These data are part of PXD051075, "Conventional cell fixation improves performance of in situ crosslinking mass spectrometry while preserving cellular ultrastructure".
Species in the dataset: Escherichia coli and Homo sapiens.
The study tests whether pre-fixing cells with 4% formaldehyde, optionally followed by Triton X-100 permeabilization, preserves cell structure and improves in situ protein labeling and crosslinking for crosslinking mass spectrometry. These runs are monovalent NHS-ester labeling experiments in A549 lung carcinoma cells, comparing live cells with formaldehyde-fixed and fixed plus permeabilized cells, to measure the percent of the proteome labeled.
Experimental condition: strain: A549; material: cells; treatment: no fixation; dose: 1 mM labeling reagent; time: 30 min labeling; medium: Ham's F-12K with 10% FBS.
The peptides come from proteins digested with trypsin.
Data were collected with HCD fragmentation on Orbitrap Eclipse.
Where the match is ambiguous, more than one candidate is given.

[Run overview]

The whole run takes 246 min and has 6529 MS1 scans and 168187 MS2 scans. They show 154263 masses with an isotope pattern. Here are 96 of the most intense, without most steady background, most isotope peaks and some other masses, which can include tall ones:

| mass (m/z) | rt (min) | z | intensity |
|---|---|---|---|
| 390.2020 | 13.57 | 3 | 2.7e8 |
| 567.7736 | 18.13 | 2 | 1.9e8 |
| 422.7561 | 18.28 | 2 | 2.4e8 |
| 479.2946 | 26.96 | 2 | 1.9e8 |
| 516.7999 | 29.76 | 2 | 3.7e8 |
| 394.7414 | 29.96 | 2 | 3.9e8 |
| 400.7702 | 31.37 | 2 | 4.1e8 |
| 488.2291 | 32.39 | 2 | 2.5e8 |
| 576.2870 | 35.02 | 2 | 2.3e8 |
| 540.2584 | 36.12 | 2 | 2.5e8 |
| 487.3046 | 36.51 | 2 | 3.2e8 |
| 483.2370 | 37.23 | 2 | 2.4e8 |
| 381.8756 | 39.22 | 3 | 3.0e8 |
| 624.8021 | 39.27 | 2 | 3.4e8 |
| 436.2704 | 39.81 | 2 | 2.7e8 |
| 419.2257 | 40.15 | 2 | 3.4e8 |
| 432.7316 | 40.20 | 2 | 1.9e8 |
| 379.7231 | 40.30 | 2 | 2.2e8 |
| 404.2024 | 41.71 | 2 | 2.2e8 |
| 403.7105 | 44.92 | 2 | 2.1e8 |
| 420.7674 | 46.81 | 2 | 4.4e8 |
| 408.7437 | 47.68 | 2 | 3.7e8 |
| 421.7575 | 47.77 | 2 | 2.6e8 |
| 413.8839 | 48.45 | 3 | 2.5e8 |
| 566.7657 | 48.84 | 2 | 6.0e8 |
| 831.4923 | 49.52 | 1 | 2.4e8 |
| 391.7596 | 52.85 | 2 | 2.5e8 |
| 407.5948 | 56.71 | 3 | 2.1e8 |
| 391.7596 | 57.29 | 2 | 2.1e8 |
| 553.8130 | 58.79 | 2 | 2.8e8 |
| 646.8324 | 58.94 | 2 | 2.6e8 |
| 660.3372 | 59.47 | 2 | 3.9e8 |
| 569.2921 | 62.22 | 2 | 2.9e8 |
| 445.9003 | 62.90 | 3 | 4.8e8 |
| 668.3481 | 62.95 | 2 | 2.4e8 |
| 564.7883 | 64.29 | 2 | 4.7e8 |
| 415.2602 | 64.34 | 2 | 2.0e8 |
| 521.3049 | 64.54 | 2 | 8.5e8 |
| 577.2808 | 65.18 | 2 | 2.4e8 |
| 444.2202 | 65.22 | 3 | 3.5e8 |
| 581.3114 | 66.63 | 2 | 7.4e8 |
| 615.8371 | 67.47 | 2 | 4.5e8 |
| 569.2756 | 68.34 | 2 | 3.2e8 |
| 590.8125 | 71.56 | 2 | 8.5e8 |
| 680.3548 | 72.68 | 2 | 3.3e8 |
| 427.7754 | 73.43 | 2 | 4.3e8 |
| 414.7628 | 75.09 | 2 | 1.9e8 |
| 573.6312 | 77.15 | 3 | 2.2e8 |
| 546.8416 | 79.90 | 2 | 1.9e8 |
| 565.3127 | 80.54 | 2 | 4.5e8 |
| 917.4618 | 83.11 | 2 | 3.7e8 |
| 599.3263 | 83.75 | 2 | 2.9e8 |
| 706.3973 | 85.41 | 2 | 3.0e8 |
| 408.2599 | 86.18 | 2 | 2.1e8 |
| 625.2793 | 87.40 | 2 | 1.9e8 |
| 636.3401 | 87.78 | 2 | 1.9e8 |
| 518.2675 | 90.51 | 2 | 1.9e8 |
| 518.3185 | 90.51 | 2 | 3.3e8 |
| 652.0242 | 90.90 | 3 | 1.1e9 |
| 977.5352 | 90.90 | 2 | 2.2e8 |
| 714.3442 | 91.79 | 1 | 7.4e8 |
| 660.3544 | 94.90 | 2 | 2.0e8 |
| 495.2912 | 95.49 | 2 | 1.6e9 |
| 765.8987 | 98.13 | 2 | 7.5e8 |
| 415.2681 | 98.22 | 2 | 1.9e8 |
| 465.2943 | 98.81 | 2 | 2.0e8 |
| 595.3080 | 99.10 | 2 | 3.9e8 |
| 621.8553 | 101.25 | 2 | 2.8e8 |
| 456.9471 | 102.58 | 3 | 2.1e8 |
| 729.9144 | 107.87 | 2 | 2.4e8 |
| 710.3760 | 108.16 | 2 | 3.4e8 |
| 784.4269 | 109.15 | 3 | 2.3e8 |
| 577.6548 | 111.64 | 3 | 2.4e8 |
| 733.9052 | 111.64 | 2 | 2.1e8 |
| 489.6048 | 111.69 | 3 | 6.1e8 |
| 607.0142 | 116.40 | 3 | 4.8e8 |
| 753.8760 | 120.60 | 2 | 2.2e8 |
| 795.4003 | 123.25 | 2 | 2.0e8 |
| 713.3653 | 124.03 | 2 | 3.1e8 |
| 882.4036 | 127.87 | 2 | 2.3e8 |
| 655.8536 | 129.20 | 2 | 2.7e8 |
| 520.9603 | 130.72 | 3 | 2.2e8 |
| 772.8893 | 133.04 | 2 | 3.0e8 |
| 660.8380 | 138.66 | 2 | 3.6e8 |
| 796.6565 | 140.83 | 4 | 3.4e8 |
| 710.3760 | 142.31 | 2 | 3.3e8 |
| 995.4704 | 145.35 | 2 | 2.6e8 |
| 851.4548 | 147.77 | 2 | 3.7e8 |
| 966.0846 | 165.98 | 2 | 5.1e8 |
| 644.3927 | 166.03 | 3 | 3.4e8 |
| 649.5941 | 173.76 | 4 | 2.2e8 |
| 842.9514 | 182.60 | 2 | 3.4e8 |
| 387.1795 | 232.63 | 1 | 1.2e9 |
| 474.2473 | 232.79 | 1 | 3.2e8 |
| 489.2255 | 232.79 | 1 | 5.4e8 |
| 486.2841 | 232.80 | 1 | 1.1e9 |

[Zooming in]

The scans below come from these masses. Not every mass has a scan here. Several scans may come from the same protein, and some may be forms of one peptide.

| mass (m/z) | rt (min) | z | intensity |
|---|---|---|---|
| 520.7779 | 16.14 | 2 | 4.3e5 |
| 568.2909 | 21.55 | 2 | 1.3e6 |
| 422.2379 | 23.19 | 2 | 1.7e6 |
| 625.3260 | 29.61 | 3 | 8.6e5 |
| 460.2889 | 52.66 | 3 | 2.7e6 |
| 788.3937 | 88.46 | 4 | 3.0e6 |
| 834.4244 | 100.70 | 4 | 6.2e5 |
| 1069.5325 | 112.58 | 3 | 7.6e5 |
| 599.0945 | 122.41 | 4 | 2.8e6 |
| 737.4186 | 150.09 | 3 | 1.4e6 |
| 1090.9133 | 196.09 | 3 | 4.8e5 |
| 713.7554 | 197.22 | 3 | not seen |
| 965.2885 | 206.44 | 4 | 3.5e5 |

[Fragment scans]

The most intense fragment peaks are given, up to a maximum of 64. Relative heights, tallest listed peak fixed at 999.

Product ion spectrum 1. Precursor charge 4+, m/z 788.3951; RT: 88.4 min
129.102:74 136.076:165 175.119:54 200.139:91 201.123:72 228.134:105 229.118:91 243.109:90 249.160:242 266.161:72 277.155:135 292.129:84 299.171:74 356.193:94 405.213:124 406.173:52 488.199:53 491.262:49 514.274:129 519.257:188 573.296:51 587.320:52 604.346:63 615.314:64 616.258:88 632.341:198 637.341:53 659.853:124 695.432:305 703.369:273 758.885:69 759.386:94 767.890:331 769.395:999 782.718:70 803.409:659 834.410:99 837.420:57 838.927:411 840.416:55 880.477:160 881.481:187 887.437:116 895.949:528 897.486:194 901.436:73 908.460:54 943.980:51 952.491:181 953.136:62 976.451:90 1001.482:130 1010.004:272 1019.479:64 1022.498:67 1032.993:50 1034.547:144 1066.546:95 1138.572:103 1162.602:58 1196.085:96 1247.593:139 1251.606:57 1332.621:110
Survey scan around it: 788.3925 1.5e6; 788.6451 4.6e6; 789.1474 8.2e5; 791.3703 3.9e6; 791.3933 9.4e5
Fragment annotation: 175.119 y1 +R, 514.274 y5, 769.395 y8 +PSA, 897.486 y9 +K, 1034.547 y10 +H, 1162.602 y11 +Q, 659.853 y13++ +GV, 703.369 y14++ +S, 767.890 y15++ +E, 803.409 y16++ +A, 838.927 y17++ +A, 895.949 y18++ +N, 952.491 y19++ +L, 1010.004 y20++ +D, 1066.546 y21++ +L, 1138.572 y23++ +GS, 759.386 y23+++, 1196.085 y24++ +D, 840.416 y25+++ +Q, 277.155 b2 +IY, 405.213 b3 +Q, 519.257 b4 +N, 632.341 b5 +I, 1019.479 b9, 1247.593 b11 +LD, 573.296 y11-NH3++, 758.885 y15-H2O++, 887.437 y18-NH3++, 943.980 y19-NH3++, 1251.606 y25-NH3++, 615.314 b5-NH3, 249.160 a2, 491.262 a4, 604.346 a5, 200.139 int NI-CO, 201.123 int SL, 228.134 int NI, 229.118 int LD, 243.109 int QN, 266.161 int HK, 292.129 int YQ, 299.171 int LNA, 356.193 int QNI, 406.173 int YQN, 136.076 imm. Y
Peptide matches:
1. IYQNIQDGSLDLNAAESGVQHKPSAPQGGR | confident

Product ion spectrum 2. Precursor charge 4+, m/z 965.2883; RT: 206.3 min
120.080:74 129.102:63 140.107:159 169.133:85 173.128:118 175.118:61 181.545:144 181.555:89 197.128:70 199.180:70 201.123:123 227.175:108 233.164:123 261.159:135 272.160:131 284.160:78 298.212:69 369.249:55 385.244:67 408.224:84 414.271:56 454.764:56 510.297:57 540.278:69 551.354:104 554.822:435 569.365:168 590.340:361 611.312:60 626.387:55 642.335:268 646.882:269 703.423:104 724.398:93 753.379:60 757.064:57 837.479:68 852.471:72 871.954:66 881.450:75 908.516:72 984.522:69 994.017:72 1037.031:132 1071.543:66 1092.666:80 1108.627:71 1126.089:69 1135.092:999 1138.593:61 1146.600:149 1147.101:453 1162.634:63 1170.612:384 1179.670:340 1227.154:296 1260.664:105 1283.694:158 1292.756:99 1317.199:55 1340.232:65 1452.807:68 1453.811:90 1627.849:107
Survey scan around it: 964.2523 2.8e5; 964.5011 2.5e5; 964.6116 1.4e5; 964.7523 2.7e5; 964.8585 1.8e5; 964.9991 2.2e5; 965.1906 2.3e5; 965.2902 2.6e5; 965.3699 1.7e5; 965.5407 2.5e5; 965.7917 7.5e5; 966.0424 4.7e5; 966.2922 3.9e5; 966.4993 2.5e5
Fragment annotation: 261.159 y2 +NK, 408.224 y3 +F, 642.335 y5 +PH, 852.471 y7 +PL, 1452.807 y12, 1037.031 y18++, 1135.092 y20++ +PV, 757.064 y20+++, 1170.612 y21++ +A, 1227.154 y22++ +L, 1283.694 y23++ +L, 1340.232 y24++ +I, 201.123 b2 +TV, 272.160 b3 +A, 385.244 b4 +L, 569.365 b5 +K(+56.03), 626.387 b6 +G, 1108.627 b11, 554.822 b11++, 1179.670 b12 +A, 590.340 b12++, 1292.756 b13 +I, 646.882 b13++, 703.423 b14++ +L, 129.102 y1-H2O, 1126.089 y20-H2O++, 551.354 b5-H2O, 510.297 b10-H2O++, 173.128 a2, 169.133 int PV-CO, 197.128 int PV, 199.180 int IL-CO, 227.175 int IL, 284.160 int PVS, 298.212 int LK(+56.03), 369.249 int ALK(+56.03), 120.080 imm. F, 1453.811 y12 isotope
Peptide matches:
1. TVALK(+56.03)GPVTNAAILLAPVSMLSSDFRPSLPLPHFNK | possible

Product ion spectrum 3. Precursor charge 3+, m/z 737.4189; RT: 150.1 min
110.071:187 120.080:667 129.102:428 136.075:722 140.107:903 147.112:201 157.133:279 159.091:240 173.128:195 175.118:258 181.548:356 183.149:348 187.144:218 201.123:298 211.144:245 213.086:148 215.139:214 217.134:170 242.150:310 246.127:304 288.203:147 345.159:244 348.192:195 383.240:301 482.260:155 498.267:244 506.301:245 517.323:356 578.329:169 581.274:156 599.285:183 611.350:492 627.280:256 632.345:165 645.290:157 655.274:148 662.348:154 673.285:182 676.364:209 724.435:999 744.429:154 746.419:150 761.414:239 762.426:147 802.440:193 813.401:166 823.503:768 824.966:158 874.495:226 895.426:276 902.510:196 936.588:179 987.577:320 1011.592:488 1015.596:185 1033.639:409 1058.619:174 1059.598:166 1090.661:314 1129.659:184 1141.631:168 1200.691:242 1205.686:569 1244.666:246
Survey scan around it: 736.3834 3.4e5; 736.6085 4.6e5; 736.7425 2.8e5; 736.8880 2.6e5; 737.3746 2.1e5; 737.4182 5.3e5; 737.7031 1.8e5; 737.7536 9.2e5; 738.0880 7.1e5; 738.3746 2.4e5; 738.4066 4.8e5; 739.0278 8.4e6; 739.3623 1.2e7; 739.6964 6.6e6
Fragment annotation: 147.112 y1 +K, 383.240 y3 +HV, 498.267 y4 +D, 611.350 y5 +L, 724.435 y6 +I, 823.503 y7 +V, 936.588 y8 +L, 1033.639 y9 +P, 517.323 y9++, 1090.661 y10 +G, 1205.686 y11 +N(+0.98), 824.966 y16++, 215.139 b2 +LT, 129.102 y1-H2O, 744.429 b6-H2O, 187.144 a2, 110.071 imm. H, 136.075 imm. Y
Peptide matches:
1. LTYK(+56.03)TVSGVN(+0.98)GPLVILDHVK | probable

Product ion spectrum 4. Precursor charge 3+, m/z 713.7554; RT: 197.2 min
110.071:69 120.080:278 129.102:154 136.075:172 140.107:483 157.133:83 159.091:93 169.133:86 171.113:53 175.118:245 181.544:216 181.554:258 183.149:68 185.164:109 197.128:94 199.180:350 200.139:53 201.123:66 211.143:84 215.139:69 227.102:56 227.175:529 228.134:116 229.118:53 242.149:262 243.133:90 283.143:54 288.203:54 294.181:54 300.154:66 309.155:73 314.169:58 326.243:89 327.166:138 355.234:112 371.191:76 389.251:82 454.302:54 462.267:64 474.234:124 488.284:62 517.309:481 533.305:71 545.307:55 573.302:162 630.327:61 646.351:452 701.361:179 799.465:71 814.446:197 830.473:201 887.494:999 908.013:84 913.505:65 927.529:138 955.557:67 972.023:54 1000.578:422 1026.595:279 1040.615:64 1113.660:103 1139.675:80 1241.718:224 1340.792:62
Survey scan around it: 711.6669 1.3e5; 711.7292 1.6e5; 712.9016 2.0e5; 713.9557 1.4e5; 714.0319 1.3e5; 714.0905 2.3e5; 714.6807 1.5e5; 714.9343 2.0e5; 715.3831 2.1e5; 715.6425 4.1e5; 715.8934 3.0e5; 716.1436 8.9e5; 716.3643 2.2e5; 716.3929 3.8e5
Fragment annotation: 175.118 y1 +R, 288.203 y2 +I, 389.251 y3 +T, 517.309 y5 +GA, 646.351 y6 +E, 830.473 y7 +K(+56.03), 887.494 y8 +G, 1000.578 y9 +I, 1113.660 y10 +I, 1241.718 y12 +GA, 1340.792 y13 +V, 227.175 b2 +LL, 326.243 b3 +V, 799.465 b7, 955.557 b9 +VG, 1026.595 b10 +A, 1139.675 b11 +I, 199.180 a2, 169.133 int VP-CO, 171.113 int IG, 197.128 int VP, 215.139 int TI, 228.134 int VGA, 242.149 int GK(+56.03), 309.155 int PTQ-H2O, 314.169 int K(+56.03)E, 327.166 int PTQ, 355.234 int IGK(+56.03), 371.191 int GK(+56.03)E, 474.234 int PTQF, 573.302 int PTQFV, 630.327 int PTQFVG, 120.080 imm. F
Peptide matches:
1. LLVPTQFVGAIIGK(+56.03)EGATIR | probable

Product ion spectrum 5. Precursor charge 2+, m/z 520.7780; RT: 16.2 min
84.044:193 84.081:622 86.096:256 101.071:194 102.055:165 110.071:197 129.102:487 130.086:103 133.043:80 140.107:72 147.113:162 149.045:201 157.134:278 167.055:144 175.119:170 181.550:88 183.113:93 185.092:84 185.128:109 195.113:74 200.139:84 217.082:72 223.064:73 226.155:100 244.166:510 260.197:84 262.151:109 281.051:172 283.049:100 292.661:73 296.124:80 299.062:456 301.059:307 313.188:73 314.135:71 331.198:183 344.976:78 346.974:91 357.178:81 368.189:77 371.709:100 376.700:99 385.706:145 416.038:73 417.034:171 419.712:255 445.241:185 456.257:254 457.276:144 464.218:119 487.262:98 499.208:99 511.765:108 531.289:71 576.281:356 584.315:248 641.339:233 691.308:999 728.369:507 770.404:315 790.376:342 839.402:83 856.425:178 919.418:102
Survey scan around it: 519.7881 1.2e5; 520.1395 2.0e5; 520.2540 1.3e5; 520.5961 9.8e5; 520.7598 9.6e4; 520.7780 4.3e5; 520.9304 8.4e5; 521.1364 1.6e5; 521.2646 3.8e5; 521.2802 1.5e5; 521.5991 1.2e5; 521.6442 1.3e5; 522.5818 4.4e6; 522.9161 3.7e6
Fragment annotation: 175.119 y1 +R, 262.151 y2 +S, 487.262 y4 +PQ, 584.315 y5 +P, 292.661 y5++, 641.339 y6 +G, 728.369 y7 +S, 856.425 y8 +Q, 185.128 b2 +AL, 313.188 b3 +Q, 839.402 y8-NH3, 419.712 y8-H2O++, 157.134 a2, 84.044 imm. Q-NH3, 86.096 imm. L/I, 101.071 imm. Q
Peptide matches:
1. ALQSGPPQSR | confident
Further peaks fit a co-eluting peptide: KKAEPSEVDMNSPK, charge 3, m/z 520.60; its peaks: 147.113 y1, 244.166 y2, 331.198 y3, 445.241 y4, 457.276 b4, 576.281 y5, 691.308 y6, 770.404 b7, 790.376 y7, 919.418 y8

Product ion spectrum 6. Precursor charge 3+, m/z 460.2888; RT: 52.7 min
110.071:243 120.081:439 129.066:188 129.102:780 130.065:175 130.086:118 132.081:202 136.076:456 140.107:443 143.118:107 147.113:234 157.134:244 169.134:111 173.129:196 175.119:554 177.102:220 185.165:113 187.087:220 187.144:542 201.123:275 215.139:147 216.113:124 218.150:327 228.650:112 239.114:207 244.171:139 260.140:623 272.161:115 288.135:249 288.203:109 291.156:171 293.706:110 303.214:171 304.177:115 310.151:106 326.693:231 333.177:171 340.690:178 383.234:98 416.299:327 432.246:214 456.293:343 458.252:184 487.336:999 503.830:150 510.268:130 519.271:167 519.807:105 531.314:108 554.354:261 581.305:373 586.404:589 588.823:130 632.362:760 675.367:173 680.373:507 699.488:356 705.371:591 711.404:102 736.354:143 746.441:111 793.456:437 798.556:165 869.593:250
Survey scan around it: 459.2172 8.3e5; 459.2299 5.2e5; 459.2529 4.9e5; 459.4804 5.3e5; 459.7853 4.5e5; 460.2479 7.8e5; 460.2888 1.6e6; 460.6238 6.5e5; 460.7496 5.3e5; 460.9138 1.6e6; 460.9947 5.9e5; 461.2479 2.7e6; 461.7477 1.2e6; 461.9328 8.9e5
Fragment annotation: 175.119 y1 +R, 303.214 y2 +K, 416.299 y3 +L, 487.336 y4 +A, 244.171 y4++, 586.404 y5 +V, 293.706 y5++, 699.488 y6 +L, 798.556 y7 +V, 869.593 y8 +A, 503.830 y9++ +H, 554.354 y10++ +T, 272.161 b2 +SK(+56.03), 510.268 b4 +TH, 581.305 b5 +A, 291.156 b5++, 680.373 b6 +V, 340.690 b6++, 793.456 b7 +L, 310.151 int THA, 110.071 imm. H
Peptide matches:
1. SK(+56.03)THAVLVALKR | probable

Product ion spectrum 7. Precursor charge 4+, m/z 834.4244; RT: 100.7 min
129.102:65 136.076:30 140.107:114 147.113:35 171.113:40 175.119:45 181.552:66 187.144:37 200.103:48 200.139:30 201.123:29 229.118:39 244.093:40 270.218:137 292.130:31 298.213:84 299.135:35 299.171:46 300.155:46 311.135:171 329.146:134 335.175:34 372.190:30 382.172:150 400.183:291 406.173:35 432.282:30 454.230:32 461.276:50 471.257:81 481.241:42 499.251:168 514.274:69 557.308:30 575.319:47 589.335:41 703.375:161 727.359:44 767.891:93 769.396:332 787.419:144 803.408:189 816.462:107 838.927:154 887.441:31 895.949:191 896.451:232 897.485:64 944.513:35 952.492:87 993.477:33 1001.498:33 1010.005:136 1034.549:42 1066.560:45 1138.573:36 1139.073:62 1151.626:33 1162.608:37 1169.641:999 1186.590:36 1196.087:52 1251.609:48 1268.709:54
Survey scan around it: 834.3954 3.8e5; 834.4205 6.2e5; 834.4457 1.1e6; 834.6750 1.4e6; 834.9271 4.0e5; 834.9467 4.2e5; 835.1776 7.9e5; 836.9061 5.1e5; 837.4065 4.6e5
Relative to scan 1, this peptide measures about 184.12 Da heavier. Recurring here: that scan's y15++, y16++, y17++, y18++, y19++, y20++, y23++ and y24++. Moved by the same mass: that scan's b2 to 461.276 (b3 here), b3 to 589.335 (b4 here), b4 to 703.375 (b5 here), b5 to 816.462 (b6 here).
Fragment annotation: 175.119 y1 +R, 514.274 y5, 769.396 y8 +PSA, 897.485 y9 +K, 1034.549 y10 +H, 1162.608 y11 +Q, 767.891 y15++, 803.408 y16++ +A, 838.927 y17++ +A, 895.949 y18++ +N, 952.492 y19++ +L, 1010.005 y20++ +D, 1138.573 y23++ +GSL, 1196.087 y24++ +D, 298.213 b2 +K(+56.03)I, 461.276 b3 +Y, 589.335 b4 +Q, 703.375 b5 +N, 816.462 b6 +I, 944.513 b7 +Q, 887.441 y18-NH3++, 1001.498 y20-NH3++, 1251.609 y25-NH3++, 270.218 a2, 299.171 int LNA, 372.190 int SGVQ, 406.173 int YQN, 481.241 int PSAPQ, 136.076 imm. Y, 896.451 y18++ isotope, 1139.073 y23++ isotope
Peptide matches:
1. K(+56.03)IYQNIQDGSLDLNAAESGVQHKPSAPQGGR | probable

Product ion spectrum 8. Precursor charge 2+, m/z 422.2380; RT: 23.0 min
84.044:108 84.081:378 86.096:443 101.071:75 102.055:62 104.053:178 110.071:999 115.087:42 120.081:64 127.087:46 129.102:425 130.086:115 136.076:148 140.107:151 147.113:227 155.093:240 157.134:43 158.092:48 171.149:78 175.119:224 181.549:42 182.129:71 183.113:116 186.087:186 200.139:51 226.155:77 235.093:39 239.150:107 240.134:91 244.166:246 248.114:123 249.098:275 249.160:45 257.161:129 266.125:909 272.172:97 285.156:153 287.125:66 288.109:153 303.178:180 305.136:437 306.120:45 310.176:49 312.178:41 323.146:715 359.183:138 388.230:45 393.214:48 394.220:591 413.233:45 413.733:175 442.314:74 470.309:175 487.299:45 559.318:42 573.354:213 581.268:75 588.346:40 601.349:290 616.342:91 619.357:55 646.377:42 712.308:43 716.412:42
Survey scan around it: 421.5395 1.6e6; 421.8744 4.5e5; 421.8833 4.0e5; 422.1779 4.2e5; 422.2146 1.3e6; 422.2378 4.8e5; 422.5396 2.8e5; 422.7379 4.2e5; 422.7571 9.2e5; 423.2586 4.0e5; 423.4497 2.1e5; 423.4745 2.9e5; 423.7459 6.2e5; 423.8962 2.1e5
Fragment annotation: 175.119 y1 +R, 559.318 y4 +EK(+56.03)A, 616.342 y5 +G, 285.156 b4, 158.092 y1-NH3, 200.139 a3, 257.161 a4, 413.233 p-H2O++, 413.733 p-NH3++, 84.044 imm. E-H2O, 86.096 imm. L/I, 102.055 imm. E
Peptide matches:
1. LGGGEK(+56.03)AR | unlikely

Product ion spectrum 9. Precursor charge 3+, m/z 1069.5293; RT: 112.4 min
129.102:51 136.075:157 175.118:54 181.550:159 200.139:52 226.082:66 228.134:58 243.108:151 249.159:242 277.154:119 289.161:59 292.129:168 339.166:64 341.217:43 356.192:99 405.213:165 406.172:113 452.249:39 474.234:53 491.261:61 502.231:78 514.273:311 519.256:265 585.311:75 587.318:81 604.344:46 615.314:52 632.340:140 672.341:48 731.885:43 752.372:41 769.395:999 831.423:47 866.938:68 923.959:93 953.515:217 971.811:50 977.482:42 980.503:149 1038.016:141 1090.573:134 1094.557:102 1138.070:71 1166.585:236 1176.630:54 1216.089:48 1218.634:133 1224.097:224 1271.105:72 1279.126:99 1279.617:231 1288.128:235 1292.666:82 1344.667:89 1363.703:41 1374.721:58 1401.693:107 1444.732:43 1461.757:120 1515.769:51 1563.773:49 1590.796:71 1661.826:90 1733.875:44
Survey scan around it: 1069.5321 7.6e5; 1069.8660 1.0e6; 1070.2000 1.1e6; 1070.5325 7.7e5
Against scan 1, this peptide measures about 56.01 Da heavier. Shared peaks include that scan's b2, b3, b4, b5, y1, y5 and y8. Moved by the same mass, divided by the ion's charge: scan 1's y9 to 953.515, y10 to 1090.573, y11 to 1218.634, y16++ to 831.423, y17++ to 866.938.
Fragment annotation: 175.118 y1 +R, 289.161 y3 +GG, 514.273 y5 +PQ, 585.311 y6 +A, 672.341 y7 +S, 769.395 y8 +P, 953.515 y9 +K(+56.03), 1090.573 y10 +H, 1218.634 y11 +Q, 1374.721 y13 +GV, 1461.757 y14 +S, 1590.796 y15 +E, 1661.826 y16 +A, 831.423 y16++, 866.938 y17++ +A, 923.959 y18++ +N, 980.503 y19++ +L, 1038.016 y20++ +D, 1094.557 y21++ +L, 1138.070 y22++ +S, 1166.585 y23++ +G, 1224.097 y24++ +D, 1288.128 y25++ +Q, 1344.667 y26++ +I, 1401.693 y27++ +N, 977.482 y28+++ +Q, 277.154 b2 +IY, 405.213 b3 +Q, 519.256 b4 +N, 632.340 b5 +I, 752.372 y8-NH3, 1444.732 y14-NH3, 1279.126 y25-H2O++, 1279.617 y25-NH3++, 502.231 b4-NH3, 615.314 b5-NH3, 249.159 a2, 491.261 a4, 604.344 a5, 200.139 int NI-CO, 228.134 int NI, 243.108 int QN, 292.129 int YQ, 356.192 int QNI, 406.172 int YQN, 136.075 imm. Y
Peptide matches:
1. IYQNIQDGSLDLNAAESGVQHK(+56.03)PSAPQGGR | probable

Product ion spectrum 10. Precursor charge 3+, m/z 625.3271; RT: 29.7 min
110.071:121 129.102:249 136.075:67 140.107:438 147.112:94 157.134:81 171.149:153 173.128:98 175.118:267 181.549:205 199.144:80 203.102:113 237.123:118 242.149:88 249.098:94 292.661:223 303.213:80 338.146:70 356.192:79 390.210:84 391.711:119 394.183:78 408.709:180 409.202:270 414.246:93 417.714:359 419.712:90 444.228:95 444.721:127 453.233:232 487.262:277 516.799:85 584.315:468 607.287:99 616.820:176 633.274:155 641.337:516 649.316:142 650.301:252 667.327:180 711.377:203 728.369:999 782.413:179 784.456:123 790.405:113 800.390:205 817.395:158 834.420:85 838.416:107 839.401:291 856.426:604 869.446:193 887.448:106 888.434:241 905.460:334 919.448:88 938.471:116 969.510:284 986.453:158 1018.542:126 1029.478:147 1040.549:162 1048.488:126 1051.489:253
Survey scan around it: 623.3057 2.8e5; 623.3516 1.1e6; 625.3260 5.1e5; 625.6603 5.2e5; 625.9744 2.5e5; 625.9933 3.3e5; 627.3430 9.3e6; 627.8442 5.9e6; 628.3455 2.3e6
Compared with scan 5, the neutral mass is about 833.42 Da heavier. Recurring here: scan 5's y1, y4, y5, y5++, y6, y7 and y8. Moved by the same mass: scan 5's b2 to 1018.542 (b8 here).
Fragment annotation: 175.118 y1 +R, 390.210 y3 +QS, 487.262 y4 +P, 584.315 y5 +P, 292.661 y5++, 641.337 y6 +G, 728.369 y7 +S, 856.426 y8 +Q, 969.510 y9 +L, 1040.549 y10 +A, 394.183 b3 +QHQ, 650.301 b5 +QQ, 834.420 b6 +K(+56.03), 417.714 b6++, 905.460 b7 +A, 453.233 b7++, 1018.542 b8 +L, 838.416 y8-H2O, 839.401 y8-NH3, 419.712 y8-H2O++, 249.098 b2-NH3, 633.274 b5-NH3, 817.395 b6-NH3, 408.709 b6-H2O++, 409.202 b6-NH3++, 887.448 b7-H2O, 888.434 b7-NH3, 444.228 b7-H2O++, 444.721 b7-NH3++, 242.149 int LQ, 110.071 imm. H
Peptide matches:
1. QHQQQK(+56.03)ALQSGPPQSR | probable

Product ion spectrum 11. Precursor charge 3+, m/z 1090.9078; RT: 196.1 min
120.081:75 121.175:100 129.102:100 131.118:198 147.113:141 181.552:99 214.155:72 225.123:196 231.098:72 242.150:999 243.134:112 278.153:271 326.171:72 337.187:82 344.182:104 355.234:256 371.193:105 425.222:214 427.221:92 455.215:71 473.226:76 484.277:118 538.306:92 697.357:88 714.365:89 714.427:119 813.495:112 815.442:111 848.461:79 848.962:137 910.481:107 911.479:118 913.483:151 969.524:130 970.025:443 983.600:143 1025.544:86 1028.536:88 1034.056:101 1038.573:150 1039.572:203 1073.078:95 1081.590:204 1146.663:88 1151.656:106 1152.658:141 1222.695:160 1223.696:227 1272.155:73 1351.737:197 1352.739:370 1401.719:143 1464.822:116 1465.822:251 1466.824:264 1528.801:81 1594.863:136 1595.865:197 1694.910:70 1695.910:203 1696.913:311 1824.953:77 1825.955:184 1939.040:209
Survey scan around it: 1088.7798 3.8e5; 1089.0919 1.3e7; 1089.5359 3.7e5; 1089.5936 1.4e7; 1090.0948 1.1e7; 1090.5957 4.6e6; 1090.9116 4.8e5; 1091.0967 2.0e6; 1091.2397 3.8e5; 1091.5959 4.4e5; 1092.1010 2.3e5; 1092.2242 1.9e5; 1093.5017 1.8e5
Fragment annotation: 714.427 y6, 813.495 y7 +V, 983.600 y9 +GI, 1146.663 y10 +Y, 120.081 imm. F
Peptide matches:
1. KLDVTIEPSEEPLFPADELYGIVGANLK(+56.03)R as its M+1 isotope | possible

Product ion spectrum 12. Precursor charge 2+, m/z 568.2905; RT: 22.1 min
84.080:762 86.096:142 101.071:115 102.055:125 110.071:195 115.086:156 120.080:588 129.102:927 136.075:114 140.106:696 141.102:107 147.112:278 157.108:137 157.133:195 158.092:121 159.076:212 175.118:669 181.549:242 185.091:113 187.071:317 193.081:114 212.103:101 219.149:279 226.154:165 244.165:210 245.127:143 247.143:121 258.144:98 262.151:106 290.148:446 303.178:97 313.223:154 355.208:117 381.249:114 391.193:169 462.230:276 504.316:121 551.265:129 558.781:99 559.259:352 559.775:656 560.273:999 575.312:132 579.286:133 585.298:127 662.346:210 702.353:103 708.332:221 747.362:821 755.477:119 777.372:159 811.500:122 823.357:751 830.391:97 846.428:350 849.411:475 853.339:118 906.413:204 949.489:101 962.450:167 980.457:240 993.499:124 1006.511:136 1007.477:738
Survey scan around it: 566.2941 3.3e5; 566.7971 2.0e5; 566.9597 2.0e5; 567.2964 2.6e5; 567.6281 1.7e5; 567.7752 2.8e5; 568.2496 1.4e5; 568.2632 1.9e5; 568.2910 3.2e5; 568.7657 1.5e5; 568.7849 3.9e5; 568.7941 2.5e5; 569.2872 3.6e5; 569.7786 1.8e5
Fragment annotation: 175.118 y1 +R, 303.178 y2 +Q, 579.286 y4 +EF, 290.148 y4++, 708.332 y5 +E, 823.357 y6 +D, 1007.477 y7 +K(+56.03), 313.223 b2 +KK(+56.03), 157.108 y1-H2O, 158.092 y1-NH3, 559.775 p-NH3++, 84.080 imm. K-NH3, 101.071 imm. Q, 102.055 imm. E, 120.080 imm. F
Peptide matches:
1. KK(+56.03)DEEFQR | probable

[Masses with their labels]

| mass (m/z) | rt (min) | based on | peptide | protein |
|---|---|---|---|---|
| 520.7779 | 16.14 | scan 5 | ALQSGPPQSR | IGF2BP3 |
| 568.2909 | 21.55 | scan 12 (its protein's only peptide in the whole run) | KK(+56.03)DEEFQR | TMEM165 (rests on one peptide) |
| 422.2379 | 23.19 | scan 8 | LGGGEK(+56.03)AR (only a guess) | MCCC2, if the peptide is right |
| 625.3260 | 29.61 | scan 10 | QHQQQK(+56.03)ALQSGPPQSR | IGF2BP3 |
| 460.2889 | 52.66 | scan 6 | SK(+56.03)THAVLVALKR | PSMA1 |
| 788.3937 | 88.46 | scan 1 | IYQNIQDGSLDLNAAESGVQHKPSAPQGGR | RAB14 |
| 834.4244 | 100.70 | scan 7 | K(+56.03)IYQNIQDGSLDLNAAESGVQHKPSAPQGGR | RAB14 |
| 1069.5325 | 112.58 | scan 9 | IYQNIQDGSLDLNAAESGVQHK(+56.03)PSAPQGGR | RAB14 |
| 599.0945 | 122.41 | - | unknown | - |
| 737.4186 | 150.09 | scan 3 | LTYK(+56.03)TVSGVN(+0.98)GPLVILDHVK | ATP6V1B2 |
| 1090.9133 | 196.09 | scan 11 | KLDVTIEPSEEPLFPADELYGIVGANLK(+56.03)R as its M+1 isotope (only a guess) | MCCC2, if the peptide is right |
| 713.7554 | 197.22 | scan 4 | LLVPTQFVGAIIGK(+56.03)EGATIR | IGF2BP3 |
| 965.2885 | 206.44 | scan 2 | TVALK(+56.03)GPVTNAAILLAPVSMLSSDFRPSLPLPHFNK (only a guess) | WDR18, if the peptide is right |

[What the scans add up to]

- Scans 1, 7 and 9: 2 peptides of Ras-related protein Rab-14 (RAB14, P61106). These scans cover residues 171-201 of its 215 residues.
- Scans 4, 5 and 10: 3 peptides of Insulin-like growth factor 2 mRNA-binding protein 3 (IGF2BP3, O00425). These scans cover residues 200-219 and 562-577 of its 579 residues.